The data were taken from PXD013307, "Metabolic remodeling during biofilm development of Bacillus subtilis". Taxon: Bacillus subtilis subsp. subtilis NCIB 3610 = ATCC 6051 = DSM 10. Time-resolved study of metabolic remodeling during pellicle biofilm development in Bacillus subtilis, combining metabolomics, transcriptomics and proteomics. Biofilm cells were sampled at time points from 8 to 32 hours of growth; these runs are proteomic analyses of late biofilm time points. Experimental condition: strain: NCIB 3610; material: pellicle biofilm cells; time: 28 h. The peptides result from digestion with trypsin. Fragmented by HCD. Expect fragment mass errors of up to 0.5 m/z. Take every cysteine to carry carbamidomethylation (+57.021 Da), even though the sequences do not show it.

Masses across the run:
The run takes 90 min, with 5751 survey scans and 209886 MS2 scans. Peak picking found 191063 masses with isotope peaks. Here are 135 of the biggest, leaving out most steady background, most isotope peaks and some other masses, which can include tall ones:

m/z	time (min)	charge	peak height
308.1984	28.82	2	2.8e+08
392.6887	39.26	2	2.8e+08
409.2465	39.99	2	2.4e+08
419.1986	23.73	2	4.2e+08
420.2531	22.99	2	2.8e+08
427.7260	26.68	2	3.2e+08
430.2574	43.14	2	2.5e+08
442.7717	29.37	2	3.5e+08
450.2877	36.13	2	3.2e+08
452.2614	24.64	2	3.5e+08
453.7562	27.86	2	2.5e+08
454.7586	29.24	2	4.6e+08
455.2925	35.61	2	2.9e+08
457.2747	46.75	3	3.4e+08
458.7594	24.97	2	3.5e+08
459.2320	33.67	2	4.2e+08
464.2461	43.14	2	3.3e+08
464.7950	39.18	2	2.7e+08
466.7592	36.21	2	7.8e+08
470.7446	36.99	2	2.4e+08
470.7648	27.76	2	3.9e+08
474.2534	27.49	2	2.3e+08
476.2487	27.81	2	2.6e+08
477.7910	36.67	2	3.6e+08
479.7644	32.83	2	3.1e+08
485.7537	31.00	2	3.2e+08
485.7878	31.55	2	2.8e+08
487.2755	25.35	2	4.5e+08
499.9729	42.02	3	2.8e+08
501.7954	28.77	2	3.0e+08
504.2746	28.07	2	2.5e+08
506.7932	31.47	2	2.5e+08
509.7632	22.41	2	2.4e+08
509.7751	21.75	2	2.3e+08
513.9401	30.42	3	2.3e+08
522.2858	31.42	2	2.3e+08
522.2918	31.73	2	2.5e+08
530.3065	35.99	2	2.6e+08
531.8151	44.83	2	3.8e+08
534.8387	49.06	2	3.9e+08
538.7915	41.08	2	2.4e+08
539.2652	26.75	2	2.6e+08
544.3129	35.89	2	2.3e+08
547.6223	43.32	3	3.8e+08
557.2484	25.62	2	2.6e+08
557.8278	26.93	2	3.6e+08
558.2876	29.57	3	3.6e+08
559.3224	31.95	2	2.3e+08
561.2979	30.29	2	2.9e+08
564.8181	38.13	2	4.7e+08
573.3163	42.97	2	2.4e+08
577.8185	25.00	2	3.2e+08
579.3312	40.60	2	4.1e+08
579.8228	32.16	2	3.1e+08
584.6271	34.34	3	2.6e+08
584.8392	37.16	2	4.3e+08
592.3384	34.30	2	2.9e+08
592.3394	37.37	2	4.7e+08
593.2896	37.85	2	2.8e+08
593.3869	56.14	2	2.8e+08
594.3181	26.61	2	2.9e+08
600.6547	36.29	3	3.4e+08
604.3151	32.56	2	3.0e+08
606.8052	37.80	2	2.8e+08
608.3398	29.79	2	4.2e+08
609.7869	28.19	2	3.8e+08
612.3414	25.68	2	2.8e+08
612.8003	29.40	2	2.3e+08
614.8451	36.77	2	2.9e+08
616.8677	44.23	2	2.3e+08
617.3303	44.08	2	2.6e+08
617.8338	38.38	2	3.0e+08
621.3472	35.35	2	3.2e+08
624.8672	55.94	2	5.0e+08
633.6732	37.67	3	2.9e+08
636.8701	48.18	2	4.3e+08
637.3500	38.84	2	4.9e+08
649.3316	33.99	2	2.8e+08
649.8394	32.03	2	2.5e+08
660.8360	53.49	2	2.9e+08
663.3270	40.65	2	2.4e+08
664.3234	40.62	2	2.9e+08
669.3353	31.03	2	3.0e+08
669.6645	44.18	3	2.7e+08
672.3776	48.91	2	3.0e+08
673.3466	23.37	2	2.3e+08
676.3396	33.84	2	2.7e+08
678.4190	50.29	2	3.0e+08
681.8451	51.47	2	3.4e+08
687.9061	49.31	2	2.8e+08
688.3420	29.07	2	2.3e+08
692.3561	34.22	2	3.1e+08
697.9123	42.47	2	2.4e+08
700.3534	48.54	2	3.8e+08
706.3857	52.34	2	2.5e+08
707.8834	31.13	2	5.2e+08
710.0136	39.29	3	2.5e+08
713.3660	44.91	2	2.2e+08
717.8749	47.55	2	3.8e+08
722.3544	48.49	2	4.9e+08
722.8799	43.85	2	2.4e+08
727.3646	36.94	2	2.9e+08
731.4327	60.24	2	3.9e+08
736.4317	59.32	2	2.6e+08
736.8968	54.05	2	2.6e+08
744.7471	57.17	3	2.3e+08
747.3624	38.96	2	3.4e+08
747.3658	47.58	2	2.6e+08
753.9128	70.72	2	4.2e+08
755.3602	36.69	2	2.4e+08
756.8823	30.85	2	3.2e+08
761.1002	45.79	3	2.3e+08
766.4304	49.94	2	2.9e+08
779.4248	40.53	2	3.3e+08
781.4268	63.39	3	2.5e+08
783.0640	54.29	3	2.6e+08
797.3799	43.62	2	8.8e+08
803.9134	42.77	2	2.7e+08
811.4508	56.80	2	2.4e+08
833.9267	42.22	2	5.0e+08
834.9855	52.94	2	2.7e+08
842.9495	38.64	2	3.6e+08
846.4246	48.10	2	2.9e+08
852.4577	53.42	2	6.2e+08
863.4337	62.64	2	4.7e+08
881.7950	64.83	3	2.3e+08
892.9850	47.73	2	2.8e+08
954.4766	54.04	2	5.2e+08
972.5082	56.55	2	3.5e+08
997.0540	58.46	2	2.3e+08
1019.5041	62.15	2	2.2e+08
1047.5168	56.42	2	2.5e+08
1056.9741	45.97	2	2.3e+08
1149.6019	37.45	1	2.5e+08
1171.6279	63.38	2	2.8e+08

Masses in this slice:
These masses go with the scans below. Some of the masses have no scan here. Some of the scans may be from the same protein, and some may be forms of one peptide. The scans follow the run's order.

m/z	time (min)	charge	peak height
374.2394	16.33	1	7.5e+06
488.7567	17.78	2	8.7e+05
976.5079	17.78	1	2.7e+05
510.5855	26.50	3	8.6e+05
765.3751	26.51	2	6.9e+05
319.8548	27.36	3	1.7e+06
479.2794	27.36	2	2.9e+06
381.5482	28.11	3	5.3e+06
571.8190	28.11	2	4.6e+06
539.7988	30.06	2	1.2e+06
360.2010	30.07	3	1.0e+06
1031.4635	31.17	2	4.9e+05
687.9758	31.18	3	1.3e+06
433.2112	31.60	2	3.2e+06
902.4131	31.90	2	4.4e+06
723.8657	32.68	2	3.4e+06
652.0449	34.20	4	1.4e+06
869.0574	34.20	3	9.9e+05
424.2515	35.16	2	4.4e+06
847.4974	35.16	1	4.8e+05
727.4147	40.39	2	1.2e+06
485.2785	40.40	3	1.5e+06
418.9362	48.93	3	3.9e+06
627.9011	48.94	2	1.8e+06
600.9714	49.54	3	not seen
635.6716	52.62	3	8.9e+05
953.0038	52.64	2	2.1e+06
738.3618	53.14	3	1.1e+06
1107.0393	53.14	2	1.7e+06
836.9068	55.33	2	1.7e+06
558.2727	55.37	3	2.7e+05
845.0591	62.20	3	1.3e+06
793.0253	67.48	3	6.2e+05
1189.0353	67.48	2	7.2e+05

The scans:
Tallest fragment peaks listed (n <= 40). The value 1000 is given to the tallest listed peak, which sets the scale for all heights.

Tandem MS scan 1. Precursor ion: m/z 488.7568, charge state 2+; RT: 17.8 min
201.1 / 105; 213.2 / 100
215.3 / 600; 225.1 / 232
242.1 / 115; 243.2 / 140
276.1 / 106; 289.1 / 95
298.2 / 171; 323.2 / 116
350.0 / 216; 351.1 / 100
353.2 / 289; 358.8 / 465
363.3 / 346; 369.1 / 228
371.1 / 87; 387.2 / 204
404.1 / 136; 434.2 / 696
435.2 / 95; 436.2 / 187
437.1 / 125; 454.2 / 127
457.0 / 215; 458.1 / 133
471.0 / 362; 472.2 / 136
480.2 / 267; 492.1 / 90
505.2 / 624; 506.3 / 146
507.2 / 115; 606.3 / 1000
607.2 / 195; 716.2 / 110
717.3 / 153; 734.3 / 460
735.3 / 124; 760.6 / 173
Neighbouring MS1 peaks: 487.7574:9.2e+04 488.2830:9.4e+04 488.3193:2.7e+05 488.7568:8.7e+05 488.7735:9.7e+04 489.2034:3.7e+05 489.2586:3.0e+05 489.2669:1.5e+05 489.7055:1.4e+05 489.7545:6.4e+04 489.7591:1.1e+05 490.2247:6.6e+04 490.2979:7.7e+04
Fragment matches: 276.1 -> y_2; 363.3 -> y_3; 434.2 -> y_4; 505.2 -> y_5; 606.3 -> y_6; 734.3 -> y_7; 243.2 -> b_2; 371.1 -> b_3; 225.1 -> b_2-H2O; 353.2 -> b_3-H2O; 454.2 -> b_4-H2O; 215.3 -> a_2; 435.2 -> y_4 13C; 506.3 -> y_5 13C; 607.2 -> y_6 13C; 735.3 -> y_7 13C
Candidates:
  ELQTAASTR (99%)
Protein: Bifunctional cytochrome P450/NADPH--P450 reductase 2 (cypB, O08336)

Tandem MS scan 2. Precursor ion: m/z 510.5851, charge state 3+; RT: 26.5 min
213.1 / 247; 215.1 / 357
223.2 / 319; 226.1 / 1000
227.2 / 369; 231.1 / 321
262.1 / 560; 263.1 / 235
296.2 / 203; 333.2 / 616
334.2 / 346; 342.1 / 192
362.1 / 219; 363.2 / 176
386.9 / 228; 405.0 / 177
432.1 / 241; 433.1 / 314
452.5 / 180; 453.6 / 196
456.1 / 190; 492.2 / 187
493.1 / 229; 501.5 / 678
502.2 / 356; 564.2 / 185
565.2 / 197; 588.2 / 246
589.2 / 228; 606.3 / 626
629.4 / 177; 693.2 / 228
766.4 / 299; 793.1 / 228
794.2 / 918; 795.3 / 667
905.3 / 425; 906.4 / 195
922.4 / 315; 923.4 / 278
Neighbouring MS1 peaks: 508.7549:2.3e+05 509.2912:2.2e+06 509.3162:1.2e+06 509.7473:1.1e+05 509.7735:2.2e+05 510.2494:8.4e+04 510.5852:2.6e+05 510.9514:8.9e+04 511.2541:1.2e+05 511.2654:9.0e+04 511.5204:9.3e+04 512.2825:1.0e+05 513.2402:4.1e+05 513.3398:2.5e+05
Fragment matches: 606.3 -> y_5; 766.4 -> y_6; 433.1 -> y_7++; 565.2 -> y_9++; 564.2 -> b_5; 333.2 -> b_6++; 492.2 -> y_4-NH3; 296.2 -> b_3-H2O; 502.2 -> b_9-H2O++; 215.1 -> a_2
Candidates:
  ELASYTVCPPHQK (90%)
Protein: Bifunctional cytochrome P450/NADPH--P450 reductase 2 (cypB, O08336)

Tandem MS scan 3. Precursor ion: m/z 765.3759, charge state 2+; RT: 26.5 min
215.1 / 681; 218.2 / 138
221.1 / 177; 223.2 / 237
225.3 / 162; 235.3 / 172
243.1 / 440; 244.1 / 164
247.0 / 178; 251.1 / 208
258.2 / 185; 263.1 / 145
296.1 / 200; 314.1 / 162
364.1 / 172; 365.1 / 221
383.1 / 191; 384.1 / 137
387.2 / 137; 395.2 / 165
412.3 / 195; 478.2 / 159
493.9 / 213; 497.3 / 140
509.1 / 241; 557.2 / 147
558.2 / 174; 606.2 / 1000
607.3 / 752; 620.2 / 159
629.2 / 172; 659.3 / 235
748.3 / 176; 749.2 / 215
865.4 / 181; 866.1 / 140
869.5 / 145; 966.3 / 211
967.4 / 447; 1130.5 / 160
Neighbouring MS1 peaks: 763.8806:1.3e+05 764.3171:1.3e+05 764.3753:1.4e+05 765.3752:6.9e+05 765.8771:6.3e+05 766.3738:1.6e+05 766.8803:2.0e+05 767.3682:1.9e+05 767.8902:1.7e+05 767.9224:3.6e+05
Fragment matches: 412.3 -> y_3; 509.1 -> y_4; 606.2 -> y_5; 865.4 -> y_7; 966.3 -> y_8; 243.1 -> b_2; 314.1 -> b_3; 258.2 -> y_2-NH3; 395.2 -> y_3-NH3; 749.2 -> y_6-NH3; 296.1 -> b_3-H2O; 383.1 -> b_4-H2O; 215.1 -> a_2
Candidates:
  ELASYTVCPPHQK (99%)
Protein: Bifunctional cytochrome P450/NADPH--P450 reductase 2 (cypB, O08336)

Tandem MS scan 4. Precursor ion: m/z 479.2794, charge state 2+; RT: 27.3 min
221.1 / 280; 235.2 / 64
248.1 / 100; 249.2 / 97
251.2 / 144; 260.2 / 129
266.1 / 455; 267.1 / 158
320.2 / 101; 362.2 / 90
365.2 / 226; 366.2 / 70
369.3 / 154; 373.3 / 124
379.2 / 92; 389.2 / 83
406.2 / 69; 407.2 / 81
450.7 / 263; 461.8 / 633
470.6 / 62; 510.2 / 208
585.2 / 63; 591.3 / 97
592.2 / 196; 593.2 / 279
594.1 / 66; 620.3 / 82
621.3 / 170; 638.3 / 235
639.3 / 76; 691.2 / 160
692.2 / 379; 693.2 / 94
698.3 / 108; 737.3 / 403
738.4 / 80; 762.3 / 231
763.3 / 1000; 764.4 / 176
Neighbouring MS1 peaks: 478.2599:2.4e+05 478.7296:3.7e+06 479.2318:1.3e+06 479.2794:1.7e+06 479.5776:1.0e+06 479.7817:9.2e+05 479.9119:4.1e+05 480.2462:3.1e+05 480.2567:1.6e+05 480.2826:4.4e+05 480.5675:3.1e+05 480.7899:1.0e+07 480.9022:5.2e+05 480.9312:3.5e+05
Fragment matches: 260.2 -> y_2; 373.3 -> y_3; 510.2 -> y_4; 638.3 -> y_5; 737.3 -> y_6; 369.3 -> y_6++; 450.7 -> y_7++; 221.1 -> b_2; 320.2 -> b_3; 585.2 -> b_5; 698.3 -> b_6; 406.2 -> b_7++; 621.3 -> y_5-NH3; 639.3 -> y_5 13C; 738.4 -> y_6 13C
Candidates:
  GYVQHLLK (99%)
Protein: Bifunctional cytochrome P450/NADPH--P450 reductase 2 (cypB, O08336)

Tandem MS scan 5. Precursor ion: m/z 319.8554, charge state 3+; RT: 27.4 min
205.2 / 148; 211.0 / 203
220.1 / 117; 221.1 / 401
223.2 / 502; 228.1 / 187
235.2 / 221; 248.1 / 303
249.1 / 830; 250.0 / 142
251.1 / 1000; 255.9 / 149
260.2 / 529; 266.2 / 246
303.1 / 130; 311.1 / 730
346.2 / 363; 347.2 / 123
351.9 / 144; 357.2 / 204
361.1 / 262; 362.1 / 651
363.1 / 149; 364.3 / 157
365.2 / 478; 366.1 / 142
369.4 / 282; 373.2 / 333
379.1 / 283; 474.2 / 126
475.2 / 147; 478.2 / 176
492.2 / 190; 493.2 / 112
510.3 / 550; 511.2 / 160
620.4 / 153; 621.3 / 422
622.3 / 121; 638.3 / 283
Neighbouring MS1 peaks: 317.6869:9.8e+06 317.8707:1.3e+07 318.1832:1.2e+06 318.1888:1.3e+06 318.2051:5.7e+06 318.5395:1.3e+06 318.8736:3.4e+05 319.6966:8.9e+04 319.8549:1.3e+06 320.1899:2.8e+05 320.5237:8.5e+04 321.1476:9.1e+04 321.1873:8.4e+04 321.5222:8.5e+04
The same neutral mass as scan 4, at another charge and at about the same time. Recurring here: scan 4's b_2, y_2, y_3, y_4, y_5 and y_6++.
Fragment matches: 260.2 -> y_2; 373.2 -> y_3; 510.3 -> y_4; 255.9 -> y_4++; 638.3 -> y_5; 369.4 -> y_6++; 221.1 -> b_2; 511.2 -> y_4 13C
Candidates:
  GYVQHLLK (99%)
Protein: Bifunctional cytochrome P450/NADPH--P450 reductase 2 (cypB, O08336)

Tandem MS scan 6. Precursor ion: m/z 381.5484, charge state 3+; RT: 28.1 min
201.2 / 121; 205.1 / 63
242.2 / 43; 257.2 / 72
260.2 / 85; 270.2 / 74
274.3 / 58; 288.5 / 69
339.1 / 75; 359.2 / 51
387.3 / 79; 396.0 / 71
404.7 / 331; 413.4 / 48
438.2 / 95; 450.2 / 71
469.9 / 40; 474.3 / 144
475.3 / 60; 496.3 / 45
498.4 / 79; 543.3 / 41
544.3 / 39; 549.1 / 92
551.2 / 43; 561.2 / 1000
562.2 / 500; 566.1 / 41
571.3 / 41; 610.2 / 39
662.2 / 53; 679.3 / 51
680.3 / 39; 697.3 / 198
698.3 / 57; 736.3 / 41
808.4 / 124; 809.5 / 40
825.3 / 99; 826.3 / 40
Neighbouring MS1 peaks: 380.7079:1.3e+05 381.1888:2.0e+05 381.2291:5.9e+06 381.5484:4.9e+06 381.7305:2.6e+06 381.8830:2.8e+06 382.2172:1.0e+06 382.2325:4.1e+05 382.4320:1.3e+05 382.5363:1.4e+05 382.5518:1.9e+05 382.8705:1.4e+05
Fragment matches: 260.2 -> y_2; 359.2 -> y_3; 496.3 -> y_4; 610.2 -> y_5; 697.3 -> y_6; 825.3 -> y_7; 413.4 -> y_7++; 469.9 -> y_8++; 498.4 -> y_9++; 205.1 -> b_2; 242.2 -> y_2-H2O; 808.4 -> y_7-NH3; 404.7 -> y_7-NH3++ or y_7-H2O++; 698.3 -> y_6 13C; 809.5 -> y_7-NH3 13C; 826.3 -> y_7 13C
Candidates:
  FGLQSNHVIK (99%)
Protein: Bifunctional cytochrome P450/NADPH--P450 reductase 2 (cypB, O08336)

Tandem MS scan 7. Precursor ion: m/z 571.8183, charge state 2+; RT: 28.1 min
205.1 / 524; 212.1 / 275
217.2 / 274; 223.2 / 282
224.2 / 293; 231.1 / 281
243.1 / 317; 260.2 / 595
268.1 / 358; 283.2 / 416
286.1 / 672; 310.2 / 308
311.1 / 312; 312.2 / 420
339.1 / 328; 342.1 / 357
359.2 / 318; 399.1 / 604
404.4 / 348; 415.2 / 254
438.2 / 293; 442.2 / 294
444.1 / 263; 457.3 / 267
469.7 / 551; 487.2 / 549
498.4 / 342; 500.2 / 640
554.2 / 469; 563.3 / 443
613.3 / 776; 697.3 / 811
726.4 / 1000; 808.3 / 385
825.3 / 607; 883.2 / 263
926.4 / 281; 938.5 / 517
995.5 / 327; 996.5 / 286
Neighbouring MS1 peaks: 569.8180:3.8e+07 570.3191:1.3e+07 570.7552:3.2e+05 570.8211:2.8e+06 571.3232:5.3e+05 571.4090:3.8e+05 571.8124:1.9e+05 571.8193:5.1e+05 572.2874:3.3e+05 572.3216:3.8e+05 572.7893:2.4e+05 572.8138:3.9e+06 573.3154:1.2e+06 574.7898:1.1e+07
Same neutral mass as scan 6, at another charge and at about the same time. Recurring here: that scan's b_2, y_2, y_3, y_6, y_7, y_8++ and y_9++.
Fragment matches: 260.2 -> y_2; 359.2 -> y_3; 697.3 -> y_6; 825.3 -> y_7; 938.5 -> y_8; 469.7 -> y_8++; 995.5 -> y_9; 498.4 -> y_9++; 205.1 -> b_2; 442.2 -> b_8++
Candidates:
  FGLQSNHVIK (99%)
Protein: Bifunctional cytochrome P450/NADPH--P450 reductase 2 (cypB, O08336)

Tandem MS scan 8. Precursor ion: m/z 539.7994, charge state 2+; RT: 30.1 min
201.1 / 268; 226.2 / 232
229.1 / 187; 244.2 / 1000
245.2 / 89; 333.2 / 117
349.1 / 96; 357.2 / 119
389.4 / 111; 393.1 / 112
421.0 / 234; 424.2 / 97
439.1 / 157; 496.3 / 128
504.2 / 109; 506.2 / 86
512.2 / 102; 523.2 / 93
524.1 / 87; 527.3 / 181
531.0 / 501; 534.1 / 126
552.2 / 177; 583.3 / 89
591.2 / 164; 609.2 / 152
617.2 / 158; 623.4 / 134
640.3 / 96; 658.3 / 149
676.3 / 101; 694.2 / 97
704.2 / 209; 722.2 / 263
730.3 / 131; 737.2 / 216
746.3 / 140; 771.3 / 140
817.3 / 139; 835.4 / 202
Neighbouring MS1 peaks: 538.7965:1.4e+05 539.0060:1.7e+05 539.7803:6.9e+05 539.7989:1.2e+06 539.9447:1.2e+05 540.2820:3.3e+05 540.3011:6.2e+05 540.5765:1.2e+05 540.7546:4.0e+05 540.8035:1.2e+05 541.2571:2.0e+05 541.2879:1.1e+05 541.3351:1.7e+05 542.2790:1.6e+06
Fragment matches: 244.2 -> y_2; 357.2 -> y_3; 527.3 -> y_5; 640.3 -> y_6; 389.4 -> y_7++; 439.1 -> b_4; 552.2 -> b_5; 609.2 -> b_6; 835.4 -> b_8; 226.2 -> y_2-H2O; 623.4 -> y_6-NH3; 421.0 -> b_4-H2O; 534.1 -> b_5-H2O; 591.2 -> b_6-H2O; 817.3 -> b_8-H2O; 531.0 -> prec-H2O++
Candidates:
  EGDHIGILPK (99%)
Protein: Bifunctional cytochrome P450/NADPH--P450 reductase 2 (cypB, O08336)

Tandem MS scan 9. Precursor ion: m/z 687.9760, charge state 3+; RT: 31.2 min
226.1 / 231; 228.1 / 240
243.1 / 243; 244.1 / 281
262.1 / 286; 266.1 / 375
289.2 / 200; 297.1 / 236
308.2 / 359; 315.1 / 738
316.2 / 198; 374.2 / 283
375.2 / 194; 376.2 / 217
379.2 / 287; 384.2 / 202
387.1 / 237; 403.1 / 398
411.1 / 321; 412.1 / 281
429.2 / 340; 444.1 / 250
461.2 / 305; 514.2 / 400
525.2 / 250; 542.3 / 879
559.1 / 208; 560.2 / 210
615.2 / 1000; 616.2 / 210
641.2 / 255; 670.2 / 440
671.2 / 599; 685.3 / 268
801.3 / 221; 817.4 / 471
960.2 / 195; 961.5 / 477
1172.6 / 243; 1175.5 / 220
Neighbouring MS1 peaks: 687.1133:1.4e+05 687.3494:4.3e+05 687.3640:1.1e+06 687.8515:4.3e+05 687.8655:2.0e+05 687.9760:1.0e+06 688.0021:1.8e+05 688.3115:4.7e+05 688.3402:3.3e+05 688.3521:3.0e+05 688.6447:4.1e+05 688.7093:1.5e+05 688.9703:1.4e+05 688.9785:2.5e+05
Fragment matches: 403.1 -> y_3; 615.2 -> y_5; 308.2 -> y_5++; 817.4 -> y_7; 266.1 -> b_3; 379.2 -> b_4; 542.3 -> b_5; 801.3 -> b_7; 559.1 -> b_11++; 616.2 -> y_5 13C
Candidates:
  GAHIYVCGDGSQMAPDVER (99%)
Protein: Bifunctional cytochrome P450/NADPH--P450 reductase 2 (cypB, O08336)

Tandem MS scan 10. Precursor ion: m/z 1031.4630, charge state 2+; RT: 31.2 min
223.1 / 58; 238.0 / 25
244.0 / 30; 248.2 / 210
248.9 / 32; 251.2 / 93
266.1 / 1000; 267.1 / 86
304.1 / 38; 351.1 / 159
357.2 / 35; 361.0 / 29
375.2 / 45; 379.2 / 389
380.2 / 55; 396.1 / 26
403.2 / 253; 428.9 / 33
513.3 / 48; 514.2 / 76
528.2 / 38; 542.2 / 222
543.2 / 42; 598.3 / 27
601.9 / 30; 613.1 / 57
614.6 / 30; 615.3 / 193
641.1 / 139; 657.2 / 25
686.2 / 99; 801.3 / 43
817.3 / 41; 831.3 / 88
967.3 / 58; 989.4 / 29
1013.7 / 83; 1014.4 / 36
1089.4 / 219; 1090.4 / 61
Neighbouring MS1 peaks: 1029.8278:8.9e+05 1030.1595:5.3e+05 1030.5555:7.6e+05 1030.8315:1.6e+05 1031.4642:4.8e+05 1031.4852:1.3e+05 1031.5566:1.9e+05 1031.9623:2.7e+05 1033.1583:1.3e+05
Same neutral mass as scan 9, in a different charge state and at about the same time. The peaks in common include that scan's b_3, b_4, b_5, b_7, y_3, y_5 and y_7.
Fragment matches: 304.1 -> y_2; 403.2 -> y_3; 615.3 -> y_5; 686.2 -> y_6; 817.3 -> y_7; 1089.4 -> y_10; 967.3 -> y_17++; 266.1 -> b_3; 379.2 -> b_4; 542.2 -> b_5; 641.1 -> b_6; 801.3 -> b_7; 598.3 -> y_5-NH3; 1014.4 -> y_9-H2O; 248.2 -> b_3-H2O; 361.0 -> b_4-H2O; 238.0 -> a_3; 351.1 -> a_4; 514.2 -> a_5; 380.2 -> b_4 13C; 543.2 -> b_5 13C; 1090.4 -> y_10 13C
Candidates:
  GAHIYVCGDGSQMAPDVER (99%)
Protein: Bifunctional cytochrome P450/NADPH--P450 reductase 2 (cypB, O08336)

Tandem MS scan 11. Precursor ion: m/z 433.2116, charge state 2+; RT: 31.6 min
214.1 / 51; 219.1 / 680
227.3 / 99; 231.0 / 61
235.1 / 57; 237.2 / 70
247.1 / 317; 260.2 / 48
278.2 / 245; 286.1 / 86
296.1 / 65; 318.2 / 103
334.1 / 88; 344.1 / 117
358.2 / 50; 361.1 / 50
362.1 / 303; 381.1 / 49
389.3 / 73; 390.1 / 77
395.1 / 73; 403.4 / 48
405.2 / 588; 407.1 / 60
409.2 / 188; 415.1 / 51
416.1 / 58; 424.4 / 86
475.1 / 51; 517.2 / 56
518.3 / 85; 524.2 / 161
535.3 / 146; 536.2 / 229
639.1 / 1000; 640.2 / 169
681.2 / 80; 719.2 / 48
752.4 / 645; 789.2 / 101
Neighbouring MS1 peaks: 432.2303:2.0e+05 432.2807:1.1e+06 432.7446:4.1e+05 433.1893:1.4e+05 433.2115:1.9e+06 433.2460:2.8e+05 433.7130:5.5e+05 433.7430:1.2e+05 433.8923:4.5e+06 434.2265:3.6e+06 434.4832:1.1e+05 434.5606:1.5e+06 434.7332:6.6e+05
Fragment matches: 278.2 -> y_2; 409.2 -> y_3; 524.2 -> y_4; 639.1 -> y_5; 752.4 -> y_6; 227.3 -> b_2; 719.2 -> b_6; 260.2 -> y_2-H2O; 424.4 -> prec-H2O++; 640.2 -> y_5 13C
Candidates:
  LIDDMMK (99%)
Protein: Bifunctional cytochrome P450/NADPH--P450 reductase 2 (cypB, O08336)

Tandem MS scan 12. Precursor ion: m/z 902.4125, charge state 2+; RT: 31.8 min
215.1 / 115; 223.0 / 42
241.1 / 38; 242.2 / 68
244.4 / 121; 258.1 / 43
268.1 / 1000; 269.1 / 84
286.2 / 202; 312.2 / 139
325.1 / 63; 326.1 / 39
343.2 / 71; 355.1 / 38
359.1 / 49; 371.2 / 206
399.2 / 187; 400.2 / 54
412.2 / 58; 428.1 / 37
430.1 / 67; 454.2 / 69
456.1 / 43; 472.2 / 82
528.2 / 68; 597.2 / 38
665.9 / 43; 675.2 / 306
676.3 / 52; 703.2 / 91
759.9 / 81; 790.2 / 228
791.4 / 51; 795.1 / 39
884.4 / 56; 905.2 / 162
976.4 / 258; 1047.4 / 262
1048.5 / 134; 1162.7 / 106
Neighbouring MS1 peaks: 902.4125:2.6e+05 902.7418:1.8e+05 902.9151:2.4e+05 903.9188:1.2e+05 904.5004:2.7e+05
Fragment matches: 312.2 -> y_2; 528.2 -> y_4; 675.2 -> y_5; 790.2 -> y_6; 905.2 -> y_7; 976.4 -> y_8; 1047.4 -> y_9; 1162.7 -> y_10; 703.2 -> y_13++; 759.9 -> y_14++; 215.1 -> b_2; 286.2 -> b_3; 456.1 -> b_5; 665.9 -> y_12-H2O++; 268.1 -> b_3-H2O; 258.1 -> a_3; 371.2 -> a_4; 399.2 -> y_3 or b_4; 676.3 -> y_5 13C; 791.4 -> y_6 13C; 1048.5 -> y_9 13C
Candidates:
  LTAIGEGDAADDFESHR (99%)
Protein: Bifunctional cytochrome P450/NADPH--P450 reductase 2 (cypB, O08336)

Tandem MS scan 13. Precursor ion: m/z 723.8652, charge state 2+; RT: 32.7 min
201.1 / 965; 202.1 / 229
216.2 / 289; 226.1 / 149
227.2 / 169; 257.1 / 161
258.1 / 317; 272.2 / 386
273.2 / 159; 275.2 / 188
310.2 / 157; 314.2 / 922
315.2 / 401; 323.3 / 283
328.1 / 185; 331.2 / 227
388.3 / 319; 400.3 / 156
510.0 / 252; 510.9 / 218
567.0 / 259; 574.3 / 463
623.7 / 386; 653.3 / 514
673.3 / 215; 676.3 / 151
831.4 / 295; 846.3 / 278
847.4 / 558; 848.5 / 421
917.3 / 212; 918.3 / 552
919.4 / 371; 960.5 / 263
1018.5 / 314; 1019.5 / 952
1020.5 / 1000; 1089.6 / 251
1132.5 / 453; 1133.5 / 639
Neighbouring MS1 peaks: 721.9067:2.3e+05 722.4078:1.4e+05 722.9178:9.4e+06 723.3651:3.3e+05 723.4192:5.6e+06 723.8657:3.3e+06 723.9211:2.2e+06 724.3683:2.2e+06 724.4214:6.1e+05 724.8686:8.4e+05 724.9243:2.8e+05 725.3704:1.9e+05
Fragment matches: 275.2 -> y_2; 388.3 -> y_3; 574.3 -> y_4; 673.3 -> y_5; 831.4 -> y_7; 960.5 -> y_8; 1089.6 -> y_9; 653.3 -> y_11++; 257.1 -> y_2-H2O
Candidates:
  AASQEESAVWLQK (99%)
Protein: Bifunctional cytochrome P450/NADPH--P450 reductase 2 (cypB, O08336)

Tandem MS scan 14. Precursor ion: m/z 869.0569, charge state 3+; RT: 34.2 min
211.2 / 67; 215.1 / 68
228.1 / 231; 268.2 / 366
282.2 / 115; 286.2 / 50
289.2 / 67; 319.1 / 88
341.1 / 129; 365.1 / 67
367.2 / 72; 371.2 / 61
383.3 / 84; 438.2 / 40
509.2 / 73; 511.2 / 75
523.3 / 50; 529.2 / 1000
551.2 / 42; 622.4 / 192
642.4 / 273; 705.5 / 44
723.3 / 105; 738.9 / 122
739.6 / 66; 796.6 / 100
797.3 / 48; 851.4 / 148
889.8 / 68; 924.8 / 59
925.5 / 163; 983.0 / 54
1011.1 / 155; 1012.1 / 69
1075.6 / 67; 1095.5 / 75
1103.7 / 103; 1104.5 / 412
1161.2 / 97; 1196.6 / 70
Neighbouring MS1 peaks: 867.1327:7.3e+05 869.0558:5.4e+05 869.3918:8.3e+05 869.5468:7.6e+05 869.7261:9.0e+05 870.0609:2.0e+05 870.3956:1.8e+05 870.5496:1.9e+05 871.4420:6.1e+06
Against scan 12, this peptide measures about 801.34 Da heavier. Recurring here: that scan's b_2 and b_3. Moved by the same mass, divided by the ion's charge: that scan's y_13++ to 1103.7 (y_19++ here).
Fragment matches: 289.2 -> y_2; 738.9 -> y_11++; 796.6 -> y_12++; 924.8 -> y_15++; 1011.1 -> y_17++; 1075.6 -> y_18++; 1103.7 -> y_19++; 215.1 -> b_2; 286.2 -> b_3; 642.4 -> b_7; 268.2 -> b_3-H2O; 438.2 -> b_5-H2O
Candidates:
  LTAIGEGDAADDFESHRESWENR (99%)
Protein: Bifunctional cytochrome P450/NADPH--P450 reductase 2 (cypB, O08336)

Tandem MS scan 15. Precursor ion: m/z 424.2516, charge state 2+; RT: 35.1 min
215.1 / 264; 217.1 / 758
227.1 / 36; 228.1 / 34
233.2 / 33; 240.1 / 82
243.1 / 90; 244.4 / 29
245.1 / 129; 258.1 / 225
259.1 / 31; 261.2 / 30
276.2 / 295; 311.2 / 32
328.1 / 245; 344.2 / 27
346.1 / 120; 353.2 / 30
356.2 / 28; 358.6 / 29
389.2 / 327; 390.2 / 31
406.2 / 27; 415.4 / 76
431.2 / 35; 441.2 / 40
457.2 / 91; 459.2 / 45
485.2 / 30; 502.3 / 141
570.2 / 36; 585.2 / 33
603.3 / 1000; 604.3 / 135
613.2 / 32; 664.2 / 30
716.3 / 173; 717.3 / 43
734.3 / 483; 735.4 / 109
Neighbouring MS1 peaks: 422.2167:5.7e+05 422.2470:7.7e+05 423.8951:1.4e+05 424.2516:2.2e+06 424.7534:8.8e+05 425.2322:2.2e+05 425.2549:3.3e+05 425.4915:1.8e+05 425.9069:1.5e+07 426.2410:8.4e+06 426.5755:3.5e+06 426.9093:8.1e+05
Fragment matches: 276.2 -> y_2; 389.2 -> y_3; 502.3 -> y_4; 603.3 -> y_5; 734.3 -> y_6; 245.1 -> b_2; 346.1 -> b_3; 459.2 -> b_4; 258.1 -> y_2-H2O; 485.2 -> y_4-NH3; 585.2 -> y_5-H2O; 716.3 -> y_6-H2O; 227.1 -> b_2-H2O; 328.1 -> b_3-H2O; 441.2 -> b_4-H2O; 217.1 -> a_2; 431.2 -> a_4; 390.2 -> y_3 13C; 604.3 -> y_5 13C; 735.4 -> y_6 13C
Candidates:
  LMTLIEK (99%)
Protein: Bifunctional cytochrome P450/NADPH--P450 reductase 2 (cypB, O08336)

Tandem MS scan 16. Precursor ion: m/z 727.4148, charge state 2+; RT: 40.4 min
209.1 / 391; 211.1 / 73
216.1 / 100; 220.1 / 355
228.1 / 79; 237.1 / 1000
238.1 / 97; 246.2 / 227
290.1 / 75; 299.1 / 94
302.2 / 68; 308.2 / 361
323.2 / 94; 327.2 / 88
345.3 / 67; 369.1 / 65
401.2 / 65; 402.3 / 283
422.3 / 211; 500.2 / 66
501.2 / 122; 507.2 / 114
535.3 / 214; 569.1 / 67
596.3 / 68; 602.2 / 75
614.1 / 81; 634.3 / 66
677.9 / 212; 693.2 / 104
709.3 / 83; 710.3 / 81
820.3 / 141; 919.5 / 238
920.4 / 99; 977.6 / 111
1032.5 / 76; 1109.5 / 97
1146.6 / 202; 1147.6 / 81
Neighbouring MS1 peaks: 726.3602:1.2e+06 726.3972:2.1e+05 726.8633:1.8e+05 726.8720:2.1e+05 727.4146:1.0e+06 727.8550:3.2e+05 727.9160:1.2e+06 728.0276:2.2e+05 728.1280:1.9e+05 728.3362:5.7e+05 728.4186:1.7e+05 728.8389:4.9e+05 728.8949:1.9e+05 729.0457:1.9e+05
Fragment matches: 246.2 -> y_2; 345.3 -> y_3; 402.3 -> y_4; 501.2 -> y_5; 602.2 -> y_6; 919.5 -> y_9; 1032.5 -> y_10; 1146.6 -> y_11; 677.9 -> y_13++; 237.1 -> b_2; 308.2 -> b_3; 422.3 -> b_4; 535.3 -> b_5; 634.3 -> b_6; 1109.5 -> b_11; 228.1 -> y_2-H2O; 327.2 -> y_3-H2O; 290.1 -> b_3-H2O; 209.1 -> a_2; 920.4 -> y_9 13C; 1147.6 -> y_11 13C
Candidates:
  VHANIVSMTVGVVK (99%)
Protein: Bifunctional cytochrome P450/NADPH--P450 reductase 2 (cypB, O08336)

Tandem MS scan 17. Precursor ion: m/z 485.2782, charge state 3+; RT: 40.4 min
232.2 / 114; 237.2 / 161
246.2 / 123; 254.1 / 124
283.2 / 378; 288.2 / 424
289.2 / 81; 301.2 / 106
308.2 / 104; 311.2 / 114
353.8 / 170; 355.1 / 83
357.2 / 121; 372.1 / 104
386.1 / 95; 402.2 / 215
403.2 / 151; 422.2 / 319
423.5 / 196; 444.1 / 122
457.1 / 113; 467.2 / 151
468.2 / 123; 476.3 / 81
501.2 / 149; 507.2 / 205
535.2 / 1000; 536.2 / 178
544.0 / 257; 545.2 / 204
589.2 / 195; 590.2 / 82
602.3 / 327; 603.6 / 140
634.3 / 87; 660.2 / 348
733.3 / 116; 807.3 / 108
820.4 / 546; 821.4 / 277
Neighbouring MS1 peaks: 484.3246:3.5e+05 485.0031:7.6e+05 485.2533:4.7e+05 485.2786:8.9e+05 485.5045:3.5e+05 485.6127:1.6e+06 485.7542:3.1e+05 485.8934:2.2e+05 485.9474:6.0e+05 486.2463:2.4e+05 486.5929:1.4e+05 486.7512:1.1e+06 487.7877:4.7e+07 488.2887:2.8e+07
Same neutral mass as scan 16, in a different charge state and at about the same time. Shared peaks include scan 16's b_3, b_4, b_5, b_6, y_2, y_4, y_5 and y_6.
Fragment matches: 246.2 -> y_2; 402.2 -> y_4; 501.2 -> y_5; 602.3 -> y_6; 733.3 -> y_7; 820.4 -> y_8; 237.2 -> b_2; 308.2 -> b_3; 422.2 -> b_4; 535.2 -> b_5; 634.3 -> b_6; 536.2 -> b_5 13C; 821.4 -> y_8 13C
Candidates:
  VHANIVSMTVGVVK (99%)
Protein: Bifunctional cytochrome P450/NADPH--P450 reductase 2 (cypB, O08336)

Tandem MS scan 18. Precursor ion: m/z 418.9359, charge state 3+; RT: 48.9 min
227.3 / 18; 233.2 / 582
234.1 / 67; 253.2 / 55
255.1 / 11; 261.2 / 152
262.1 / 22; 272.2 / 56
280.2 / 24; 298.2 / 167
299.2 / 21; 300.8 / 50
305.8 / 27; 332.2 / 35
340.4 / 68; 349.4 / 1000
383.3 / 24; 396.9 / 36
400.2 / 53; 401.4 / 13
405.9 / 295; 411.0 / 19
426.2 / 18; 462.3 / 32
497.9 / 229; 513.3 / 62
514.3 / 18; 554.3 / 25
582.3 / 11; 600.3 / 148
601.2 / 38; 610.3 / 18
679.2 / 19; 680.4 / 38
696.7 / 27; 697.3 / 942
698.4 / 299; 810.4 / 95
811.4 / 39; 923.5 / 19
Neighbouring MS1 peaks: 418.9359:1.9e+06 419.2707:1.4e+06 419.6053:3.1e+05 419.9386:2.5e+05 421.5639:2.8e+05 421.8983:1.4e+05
Fragment matches: 272.2 -> y_2; 400.2 -> y_3; 513.3 -> y_4; 600.3 -> y_5; 300.8 -> y_5++; 697.3 -> y_6; 349.4 -> y_6++; 810.4 -> y_7; 405.9 -> y_7++; 923.5 -> y_8; 462.3 -> y_8++; 497.9 -> y_9++; 554.3 -> y_10++; 261.2 -> b_2; 332.2 -> b_3; 383.3 -> y_3-NH3; 680.4 -> y_6-NH3; 233.2 -> a_2 or y_6+++; 401.4 -> y_3 13C; 514.3 -> y_4 13C; 601.2 -> y_5 13C; 698.4 -> y_6 13C; 811.4 -> y_7 13C
Candidates:
  FLALLPSLKPR (99%)
Protein: Bifunctional cytochrome P450/NADPH--P450 reductase 2 (cypB, O08336)

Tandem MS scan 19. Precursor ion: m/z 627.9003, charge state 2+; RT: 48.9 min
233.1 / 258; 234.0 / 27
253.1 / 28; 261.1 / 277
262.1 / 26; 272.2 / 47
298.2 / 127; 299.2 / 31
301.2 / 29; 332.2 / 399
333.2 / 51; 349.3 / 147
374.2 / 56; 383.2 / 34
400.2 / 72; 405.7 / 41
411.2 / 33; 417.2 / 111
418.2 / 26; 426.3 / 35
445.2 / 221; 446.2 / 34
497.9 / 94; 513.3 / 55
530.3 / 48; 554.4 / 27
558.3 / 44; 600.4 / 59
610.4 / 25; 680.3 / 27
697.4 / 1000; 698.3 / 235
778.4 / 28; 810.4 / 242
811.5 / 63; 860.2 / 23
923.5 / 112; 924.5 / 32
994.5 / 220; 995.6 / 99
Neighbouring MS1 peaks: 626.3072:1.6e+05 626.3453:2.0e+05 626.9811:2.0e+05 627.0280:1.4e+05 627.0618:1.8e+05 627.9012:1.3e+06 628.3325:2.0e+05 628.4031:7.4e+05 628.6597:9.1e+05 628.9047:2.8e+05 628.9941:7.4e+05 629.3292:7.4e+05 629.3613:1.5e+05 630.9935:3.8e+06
Same neutral mass as scan 18, at another charge and at about the same time. Recurring here: that scan's y_5, y_6, y_6++, y_7, y_7++, y_8, y_9++ and y_10++.
Fragment matches: 272.2 -> y_2; 400.2 -> y_3; 513.3 -> y_4; 600.4 -> y_5; 697.4 -> y_6; 349.3 -> y_6++; 810.4 -> y_7; 405.7 -> y_7++; 923.5 -> y_8; 994.5 -> y_9; 497.9 -> y_9++; 554.4 -> y_10++; 261.1 -> b_2; 332.2 -> b_3; 445.2 -> b_4; 558.3 -> b_5; 383.2 -> y_3-NH3; 680.3 -> y_6-NH3; 233.1 -> a_2; 417.2 -> a_4; 530.3 -> a_5; 446.2 -> b_4 13C; 698.3 -> y_6 13C; 811.5 -> y_7 13C; 924.5 -> y_8 13C; 995.6 -> y_9 13C
Candidates:
  FLALLPSLKPR (99%)
Protein: Bifunctional cytochrome P450/NADPH--P450 reductase 2 (cypB, O08336)

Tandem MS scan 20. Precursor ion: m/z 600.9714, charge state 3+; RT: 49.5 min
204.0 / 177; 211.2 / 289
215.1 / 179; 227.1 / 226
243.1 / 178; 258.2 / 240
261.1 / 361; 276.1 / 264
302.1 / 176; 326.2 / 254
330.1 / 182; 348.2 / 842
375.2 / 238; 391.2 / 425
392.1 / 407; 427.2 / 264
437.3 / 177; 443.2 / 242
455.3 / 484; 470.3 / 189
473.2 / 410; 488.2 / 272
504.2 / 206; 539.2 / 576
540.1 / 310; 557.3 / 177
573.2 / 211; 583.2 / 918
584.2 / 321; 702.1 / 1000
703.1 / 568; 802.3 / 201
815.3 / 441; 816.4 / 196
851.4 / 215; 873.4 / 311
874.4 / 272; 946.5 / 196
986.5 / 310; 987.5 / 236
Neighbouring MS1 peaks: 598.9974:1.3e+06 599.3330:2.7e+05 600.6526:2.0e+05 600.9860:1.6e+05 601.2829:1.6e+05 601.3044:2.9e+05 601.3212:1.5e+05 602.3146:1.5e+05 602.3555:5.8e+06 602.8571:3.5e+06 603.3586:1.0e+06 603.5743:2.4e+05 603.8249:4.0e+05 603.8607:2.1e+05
Fragment matches: 392.1 -> y_3; 539.2 -> y_4; 702.1 -> y_5; 815.3 -> y_6; 258.2 -> b_2; 802.3 -> b_8; 873.4 -> b_9; 437.3 -> b_9++; 986.5 -> b_10; 375.2 -> y_3-NH3; 703.1 -> y_5 13C; 816.4 -> y_6 13C; 987.5 -> b_10 13C
Candidates:
  KEGSTLGEALLYFGCR (90%)
Protein: Bifunctional cytochrome P450/NADPH--P450 reductase 2 (cypB, O08336)

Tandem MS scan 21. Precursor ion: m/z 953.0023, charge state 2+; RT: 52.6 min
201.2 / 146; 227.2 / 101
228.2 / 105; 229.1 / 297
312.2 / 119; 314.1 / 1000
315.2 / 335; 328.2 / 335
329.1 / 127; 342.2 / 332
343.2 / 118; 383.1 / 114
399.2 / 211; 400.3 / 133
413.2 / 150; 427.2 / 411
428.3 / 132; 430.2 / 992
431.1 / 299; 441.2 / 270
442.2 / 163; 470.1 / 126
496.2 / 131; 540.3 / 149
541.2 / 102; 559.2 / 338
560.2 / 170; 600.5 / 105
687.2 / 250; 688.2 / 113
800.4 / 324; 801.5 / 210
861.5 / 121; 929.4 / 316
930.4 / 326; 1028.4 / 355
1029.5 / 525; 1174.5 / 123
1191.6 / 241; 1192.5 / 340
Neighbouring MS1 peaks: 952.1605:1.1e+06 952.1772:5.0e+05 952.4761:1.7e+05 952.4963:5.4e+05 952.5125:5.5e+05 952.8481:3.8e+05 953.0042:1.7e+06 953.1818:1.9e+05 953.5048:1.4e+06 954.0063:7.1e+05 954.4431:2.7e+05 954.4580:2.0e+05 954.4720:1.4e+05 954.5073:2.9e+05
Fragment matches: 430.2 -> y_4; 559.2 -> y_5; 687.2 -> y_6; 800.4 -> y_7; 929.4 -> y_8; 1028.4 -> y_9; 1191.6 -> y_10; 314.1 -> b_3; 427.2 -> b_4; 540.3 -> b_5; 413.2 -> y_4-NH3; 1174.5 -> y_10-NH3; 399.2 -> a_4; 428.3 -> b_4 13C; 431.1 -> y_4 13C; 688.2 -> y_6 13C; 801.5 -> y_7 13C
Candidates:
  VVDLLSSYVELQEPASR (99%)
Protein: Bifunctional cytochrome P450/NADPH--P450 reductase 2 (cypB, O08336)

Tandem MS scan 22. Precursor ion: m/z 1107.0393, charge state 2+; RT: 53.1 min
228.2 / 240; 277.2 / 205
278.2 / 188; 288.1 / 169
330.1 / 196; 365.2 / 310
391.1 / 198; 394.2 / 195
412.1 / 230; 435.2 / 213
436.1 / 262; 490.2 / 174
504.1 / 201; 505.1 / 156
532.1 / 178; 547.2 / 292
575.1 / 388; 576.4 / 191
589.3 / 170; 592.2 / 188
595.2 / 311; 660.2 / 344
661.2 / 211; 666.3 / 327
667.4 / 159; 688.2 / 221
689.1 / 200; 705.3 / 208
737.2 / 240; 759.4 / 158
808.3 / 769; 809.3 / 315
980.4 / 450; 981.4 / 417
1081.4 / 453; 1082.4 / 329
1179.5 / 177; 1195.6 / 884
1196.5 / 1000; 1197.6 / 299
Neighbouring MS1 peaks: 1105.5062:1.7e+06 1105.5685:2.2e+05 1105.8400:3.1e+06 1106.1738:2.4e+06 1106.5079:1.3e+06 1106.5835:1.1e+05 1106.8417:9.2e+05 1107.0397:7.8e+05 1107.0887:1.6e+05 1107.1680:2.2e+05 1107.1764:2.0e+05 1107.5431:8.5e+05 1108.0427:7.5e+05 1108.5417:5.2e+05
Fragment matches: 288.1 -> y_2; 435.2 -> y_3; 595.2 -> y_4; 666.3 -> y_5; 737.2 -> y_6; 808.3 -> y_7; 980.4 -> y_9; 1081.4 -> y_10; 1195.6 -> y_11; 228.2 -> b_3; 592.2 -> b_6; 705.3 -> b_7; 532.1 -> y_10-H2O++; 589.3 -> y_11-H2O++; 412.1 -> b_5-NH3; 575.1 -> b_6-NH3; 688.2 -> b_7-NH3; 759.4 -> b_8-NH3; 667.4 -> y_5 13C; 809.3 -> y_7 13C; 1082.4 -> y_10 13C
Candidates:
  GVASNYLAELNTGDAAACFIR (99%)
Protein: Bifunctional cytochrome P450/NADPH--P450 reductase 2 (cypB, O08336)

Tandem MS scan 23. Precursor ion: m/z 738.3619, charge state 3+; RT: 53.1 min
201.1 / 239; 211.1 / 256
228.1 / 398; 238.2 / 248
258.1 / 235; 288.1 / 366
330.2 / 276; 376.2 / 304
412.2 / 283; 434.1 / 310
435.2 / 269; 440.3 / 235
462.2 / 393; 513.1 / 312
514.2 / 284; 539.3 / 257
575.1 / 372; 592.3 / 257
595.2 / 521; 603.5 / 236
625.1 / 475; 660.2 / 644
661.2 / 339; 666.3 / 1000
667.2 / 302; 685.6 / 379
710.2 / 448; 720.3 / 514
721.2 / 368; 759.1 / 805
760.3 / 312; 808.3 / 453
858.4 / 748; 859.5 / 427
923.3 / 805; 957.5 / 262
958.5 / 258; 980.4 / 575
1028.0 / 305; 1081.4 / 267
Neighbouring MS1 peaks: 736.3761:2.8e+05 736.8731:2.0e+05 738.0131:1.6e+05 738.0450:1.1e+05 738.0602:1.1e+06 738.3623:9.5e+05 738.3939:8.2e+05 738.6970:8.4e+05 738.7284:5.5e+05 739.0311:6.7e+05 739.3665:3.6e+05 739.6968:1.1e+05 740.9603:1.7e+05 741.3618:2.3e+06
Same neutral mass as scan 22, in a different charge state and at about the same time. Shared peaks include scan 22's b_6, y_2, y_3, y_4, y_5, y_7, y_9 and y_10.
Fragment matches: 288.1 -> y_2; 435.2 -> y_3; 595.2 -> y_4; 666.3 -> y_5; 808.3 -> y_7; 923.3 -> y_8; 462.2 -> y_8++; 980.4 -> y_9; 1081.4 -> y_10; 228.1 -> b_3; 592.3 -> b_6; 412.2 -> b_5-NH3; 575.1 -> b_6-NH3; 667.2 -> y_5 13C
Candidates:
  GVASNYLAELNTGDAAACFIR (99%)
Protein: Bifunctional cytochrome P450/NADPH--P450 reductase 2 (cypB, O08336)

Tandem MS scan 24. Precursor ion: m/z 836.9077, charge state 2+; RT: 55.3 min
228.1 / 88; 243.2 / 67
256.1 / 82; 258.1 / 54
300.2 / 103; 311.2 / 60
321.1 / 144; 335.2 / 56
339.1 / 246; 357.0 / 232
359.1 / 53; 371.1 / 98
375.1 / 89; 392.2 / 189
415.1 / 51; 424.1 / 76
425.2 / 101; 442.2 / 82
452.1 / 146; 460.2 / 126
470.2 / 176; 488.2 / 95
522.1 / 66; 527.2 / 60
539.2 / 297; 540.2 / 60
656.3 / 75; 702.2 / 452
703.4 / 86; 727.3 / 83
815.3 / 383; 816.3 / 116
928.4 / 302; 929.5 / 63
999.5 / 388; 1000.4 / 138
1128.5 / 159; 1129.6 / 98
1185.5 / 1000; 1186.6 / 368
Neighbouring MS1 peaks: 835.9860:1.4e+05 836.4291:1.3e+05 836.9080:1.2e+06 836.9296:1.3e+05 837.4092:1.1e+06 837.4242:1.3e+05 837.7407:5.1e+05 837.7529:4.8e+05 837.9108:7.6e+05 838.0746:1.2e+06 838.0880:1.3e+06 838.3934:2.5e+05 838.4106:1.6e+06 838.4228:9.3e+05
Compared with scan 20, this peptide measures about 128.09 Da lighter. The peaks in common include scan 20's y_3, y_4, y_5 and y_6.
Fragment matches: 335.2 -> y_2; 392.2 -> y_3; 539.2 -> y_4; 702.2 -> y_5; 815.3 -> y_6; 928.4 -> y_7; 999.5 -> y_8; 1128.5 -> y_9; 1185.5 -> y_10; 375.1 -> b_4; 488.2 -> b_5; 522.1 -> y_4-NH3; 256.1 -> b_3-H2O; 357.0 -> b_4-H2O; 470.2 -> b_5-H2O; 527.2 -> b_6-H2O; 656.3 -> b_7-H2O; 727.3 -> b_8-H2O; 460.2 -> a_5; 540.2 -> y_4 13C; 703.4 -> y_5 13C; 816.3 -> y_6 13C; 929.5 -> y_7 13C; 1000.4 -> y_8 13C; 1129.6 -> y_9 13C; 1186.6 -> y_10 13C
Candidates:
  EGSTLGEALLYFGCR (99%)
Protein: Bifunctional cytochrome P450/NADPH--P450 reductase 2 (cypB, O08336)

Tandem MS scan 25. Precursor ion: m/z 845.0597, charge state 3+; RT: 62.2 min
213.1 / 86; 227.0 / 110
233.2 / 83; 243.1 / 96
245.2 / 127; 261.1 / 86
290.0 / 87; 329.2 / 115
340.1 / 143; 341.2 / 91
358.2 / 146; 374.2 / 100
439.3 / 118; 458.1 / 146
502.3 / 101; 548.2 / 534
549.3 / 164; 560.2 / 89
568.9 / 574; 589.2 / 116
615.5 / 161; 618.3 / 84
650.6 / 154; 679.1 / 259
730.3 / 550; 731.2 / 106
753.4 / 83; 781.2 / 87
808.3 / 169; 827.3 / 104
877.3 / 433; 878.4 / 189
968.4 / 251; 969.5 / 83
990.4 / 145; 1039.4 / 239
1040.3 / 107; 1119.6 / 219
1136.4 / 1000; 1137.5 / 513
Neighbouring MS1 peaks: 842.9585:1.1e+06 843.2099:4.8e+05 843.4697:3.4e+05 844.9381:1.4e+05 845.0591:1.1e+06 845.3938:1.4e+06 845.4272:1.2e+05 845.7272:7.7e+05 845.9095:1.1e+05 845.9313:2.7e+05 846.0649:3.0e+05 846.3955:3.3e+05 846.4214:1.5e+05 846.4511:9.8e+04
Fragment matches: 548.2 -> y_4; 679.1 -> y_5; 340.1 -> y_5++; 808.3 -> y_6; 968.4 -> y_7; 1039.4 -> y_8; 1136.4 -> y_9; 568.9 -> y_9++; 650.6 -> y_10++; 502.3 -> b_4; 730.3 -> b_6; 877.3 -> b_7; 439.3 -> b_7++; 990.4 -> b_8; 1119.6 -> b_9; 549.3 -> y_4 13C; 731.2 -> b_6 13C; 878.4 -> b_7 13C; 969.5 -> y_7 13C; 1040.3 -> y_8 13C; 1137.5 -> y_9 13C
Candidates:
  RLTMLDFLEDYPACEMPFER (99%)
Protein: Bifunctional cytochrome P450/NADPH--P450 reductase 2 (cypB, O08336)

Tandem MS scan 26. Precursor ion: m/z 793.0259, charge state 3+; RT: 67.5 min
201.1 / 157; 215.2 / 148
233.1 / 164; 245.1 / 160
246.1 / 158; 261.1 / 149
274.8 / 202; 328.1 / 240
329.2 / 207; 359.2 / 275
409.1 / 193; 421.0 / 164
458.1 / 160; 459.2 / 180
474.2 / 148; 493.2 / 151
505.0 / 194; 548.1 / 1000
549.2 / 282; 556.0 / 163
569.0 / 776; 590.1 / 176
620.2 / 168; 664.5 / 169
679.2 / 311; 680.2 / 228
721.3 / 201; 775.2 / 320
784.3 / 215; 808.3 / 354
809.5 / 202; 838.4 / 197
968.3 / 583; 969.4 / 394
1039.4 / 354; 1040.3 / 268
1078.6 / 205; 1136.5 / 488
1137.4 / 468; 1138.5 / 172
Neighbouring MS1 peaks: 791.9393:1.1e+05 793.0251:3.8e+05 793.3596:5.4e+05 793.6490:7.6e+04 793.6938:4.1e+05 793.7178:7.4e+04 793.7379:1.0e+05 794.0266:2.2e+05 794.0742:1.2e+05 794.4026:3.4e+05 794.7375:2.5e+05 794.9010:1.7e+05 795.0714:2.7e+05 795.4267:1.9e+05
Compared with scan 25, this peptide measures about 156.10 Da lighter. Shared peaks include that scan's y_4, y_5, y_6, y_7, y_8, y_9 and y_9++. Moved by the same mass: that scan's b_7 to 721.3 (b_6 here).
Fragment matches: 548.1 -> y_4; 274.8 -> y_4++; 679.2 -> y_5; 808.3 -> y_6; 968.3 -> y_7; 1039.4 -> y_8; 1136.5 -> y_9; 569.0 -> y_9++; 215.2 -> b_2; 459.2 -> b_4; 721.3 -> b_6; 1078.6 -> b_9; 328.1 -> b_3-H2O; 549.2 -> y_4 13C; 969.4 -> y_7 13C; 1040.3 -> y_8 13C
Candidates:
  LTMLDFLEDYPACEMPFER (99%)
Protein: Bifunctional cytochrome P450/NADPH--P450 reductase 2 (cypB, O08336)

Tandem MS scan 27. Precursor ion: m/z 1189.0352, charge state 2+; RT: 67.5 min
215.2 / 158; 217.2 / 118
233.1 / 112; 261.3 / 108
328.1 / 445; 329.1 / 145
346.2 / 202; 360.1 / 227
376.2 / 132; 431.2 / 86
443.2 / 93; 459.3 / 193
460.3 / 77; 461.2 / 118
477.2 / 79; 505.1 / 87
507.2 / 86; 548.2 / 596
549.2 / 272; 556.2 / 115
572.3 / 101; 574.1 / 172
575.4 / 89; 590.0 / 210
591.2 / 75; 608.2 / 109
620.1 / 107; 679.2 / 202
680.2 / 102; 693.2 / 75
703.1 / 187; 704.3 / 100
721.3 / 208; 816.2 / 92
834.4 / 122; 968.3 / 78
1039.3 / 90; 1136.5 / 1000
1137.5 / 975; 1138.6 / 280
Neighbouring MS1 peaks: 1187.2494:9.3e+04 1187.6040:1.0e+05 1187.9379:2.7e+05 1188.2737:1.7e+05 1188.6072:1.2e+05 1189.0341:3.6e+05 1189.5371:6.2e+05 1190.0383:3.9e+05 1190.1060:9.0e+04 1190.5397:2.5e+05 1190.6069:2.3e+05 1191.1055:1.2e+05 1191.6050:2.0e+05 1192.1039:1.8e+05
Same neutral mass as scan 26, in a different charge state and at about the same time. Shared peaks include scan 26's b_2, b_4, b_6, y_4, y_5, y_7, y_8 and y_9.
Fragment matches: 548.2 -> y_4; 679.2 -> y_5; 968.3 -> y_7; 1039.3 -> y_8; 1136.5 -> y_9; 215.2 -> b_2; 346.2 -> b_3; 459.3 -> b_4; 574.1 -> b_5; 721.3 -> b_6; 834.4 -> b_7; 328.1 -> b_3-H2O; 556.2 -> b_5-H2O; 431.2 -> a_4; 693.2 -> a_6; 460.3 -> b_4 13C; 549.2 -> y_4 13C; 680.2 -> y_5 13C
Candidates:
  LTMLDFLEDYPACEMPFER (99%)
Protein: Bifunctional cytochrome P450/NADPH--P450 reductase 2 (cypB, O08336)

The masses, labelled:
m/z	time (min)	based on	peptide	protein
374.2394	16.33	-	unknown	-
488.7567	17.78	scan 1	ELQTAASTR	cypB
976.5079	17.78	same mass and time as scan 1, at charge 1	ELQTAASTR	cypB
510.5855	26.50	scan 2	ELASYTVCPPHQK	cypB
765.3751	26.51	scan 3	ELASYTVCPPHQK	cypB
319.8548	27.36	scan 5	GYVQHLLK	cypB
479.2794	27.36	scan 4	GYVQHLLK	cypB
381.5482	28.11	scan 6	FGLQSNHVIK	cypB
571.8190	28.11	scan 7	FGLQSNHVIK	cypB
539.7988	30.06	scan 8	EGDHIGILPK	cypB
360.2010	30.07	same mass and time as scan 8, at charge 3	EGDHIGILPK	cypB
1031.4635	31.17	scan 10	GAHIYVCGDGSQMAPDVER	cypB
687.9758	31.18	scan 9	GAHIYVCGDGSQMAPDVER	cypB
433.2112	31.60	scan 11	LIDDMMK	cypB
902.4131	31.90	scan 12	LTAIGEGDAADDFESHR	cypB
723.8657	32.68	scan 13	AASQEESAVWLQK	cypB
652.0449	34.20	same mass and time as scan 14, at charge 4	LTAIGEGDAADDFESHRESWENR	cypB
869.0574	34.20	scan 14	LTAIGEGDAADDFESHRESWENR	cypB
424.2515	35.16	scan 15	LMTLIEK	cypB
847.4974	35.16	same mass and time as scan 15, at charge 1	LMTLIEK	cypB
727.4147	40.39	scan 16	VHANIVSMTVGVVK	cypB
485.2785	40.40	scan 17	VHANIVSMTVGVVK	cypB
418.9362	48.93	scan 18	FLALLPSLKPR	cypB
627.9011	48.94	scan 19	FLALLPSLKPR	cypB
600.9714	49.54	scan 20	KEGSTLGEALLYFGCR	cypB
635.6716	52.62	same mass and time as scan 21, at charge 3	VVDLLSSYVELQEPASR	cypB
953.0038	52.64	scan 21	VVDLLSSYVELQEPASR	cypB
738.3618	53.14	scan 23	GVASNYLAELNTGDAAACFIR	cypB
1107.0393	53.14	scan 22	GVASNYLAELNTGDAAACFIR	cypB
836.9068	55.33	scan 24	EGSTLGEALLYFGCR	cypB
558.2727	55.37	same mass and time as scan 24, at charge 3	EGSTLGEALLYFGCR	cypB
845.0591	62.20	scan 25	RLTMLDFLEDYPACEMPFER	cypB
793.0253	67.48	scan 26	LTMLDFLEDYPACEMPFER	cypB
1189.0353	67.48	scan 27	LTMLDFLEDYPACEMPFER	cypB

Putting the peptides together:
- Scans 1, 2, 3, 4, 5, 6, 7, 8, 9, 10, 11, 12, 13, 14, 15, 16, 17, 18, 19, 20, 21, 22, 23, 24, 25, 26 and 27: 19 peptides of Bifunctional cytochrome P450/NADPH--P450 reductase 2 (cypB, O08336). These scans cover residues 588-594, 601-623, 675-683, 700-709, 722-731, 749-765, 770-782, 802-832, 842-855, 867-887, 927-942, 978-985, 991-1016 and 1027-1039 of its 1054 residues.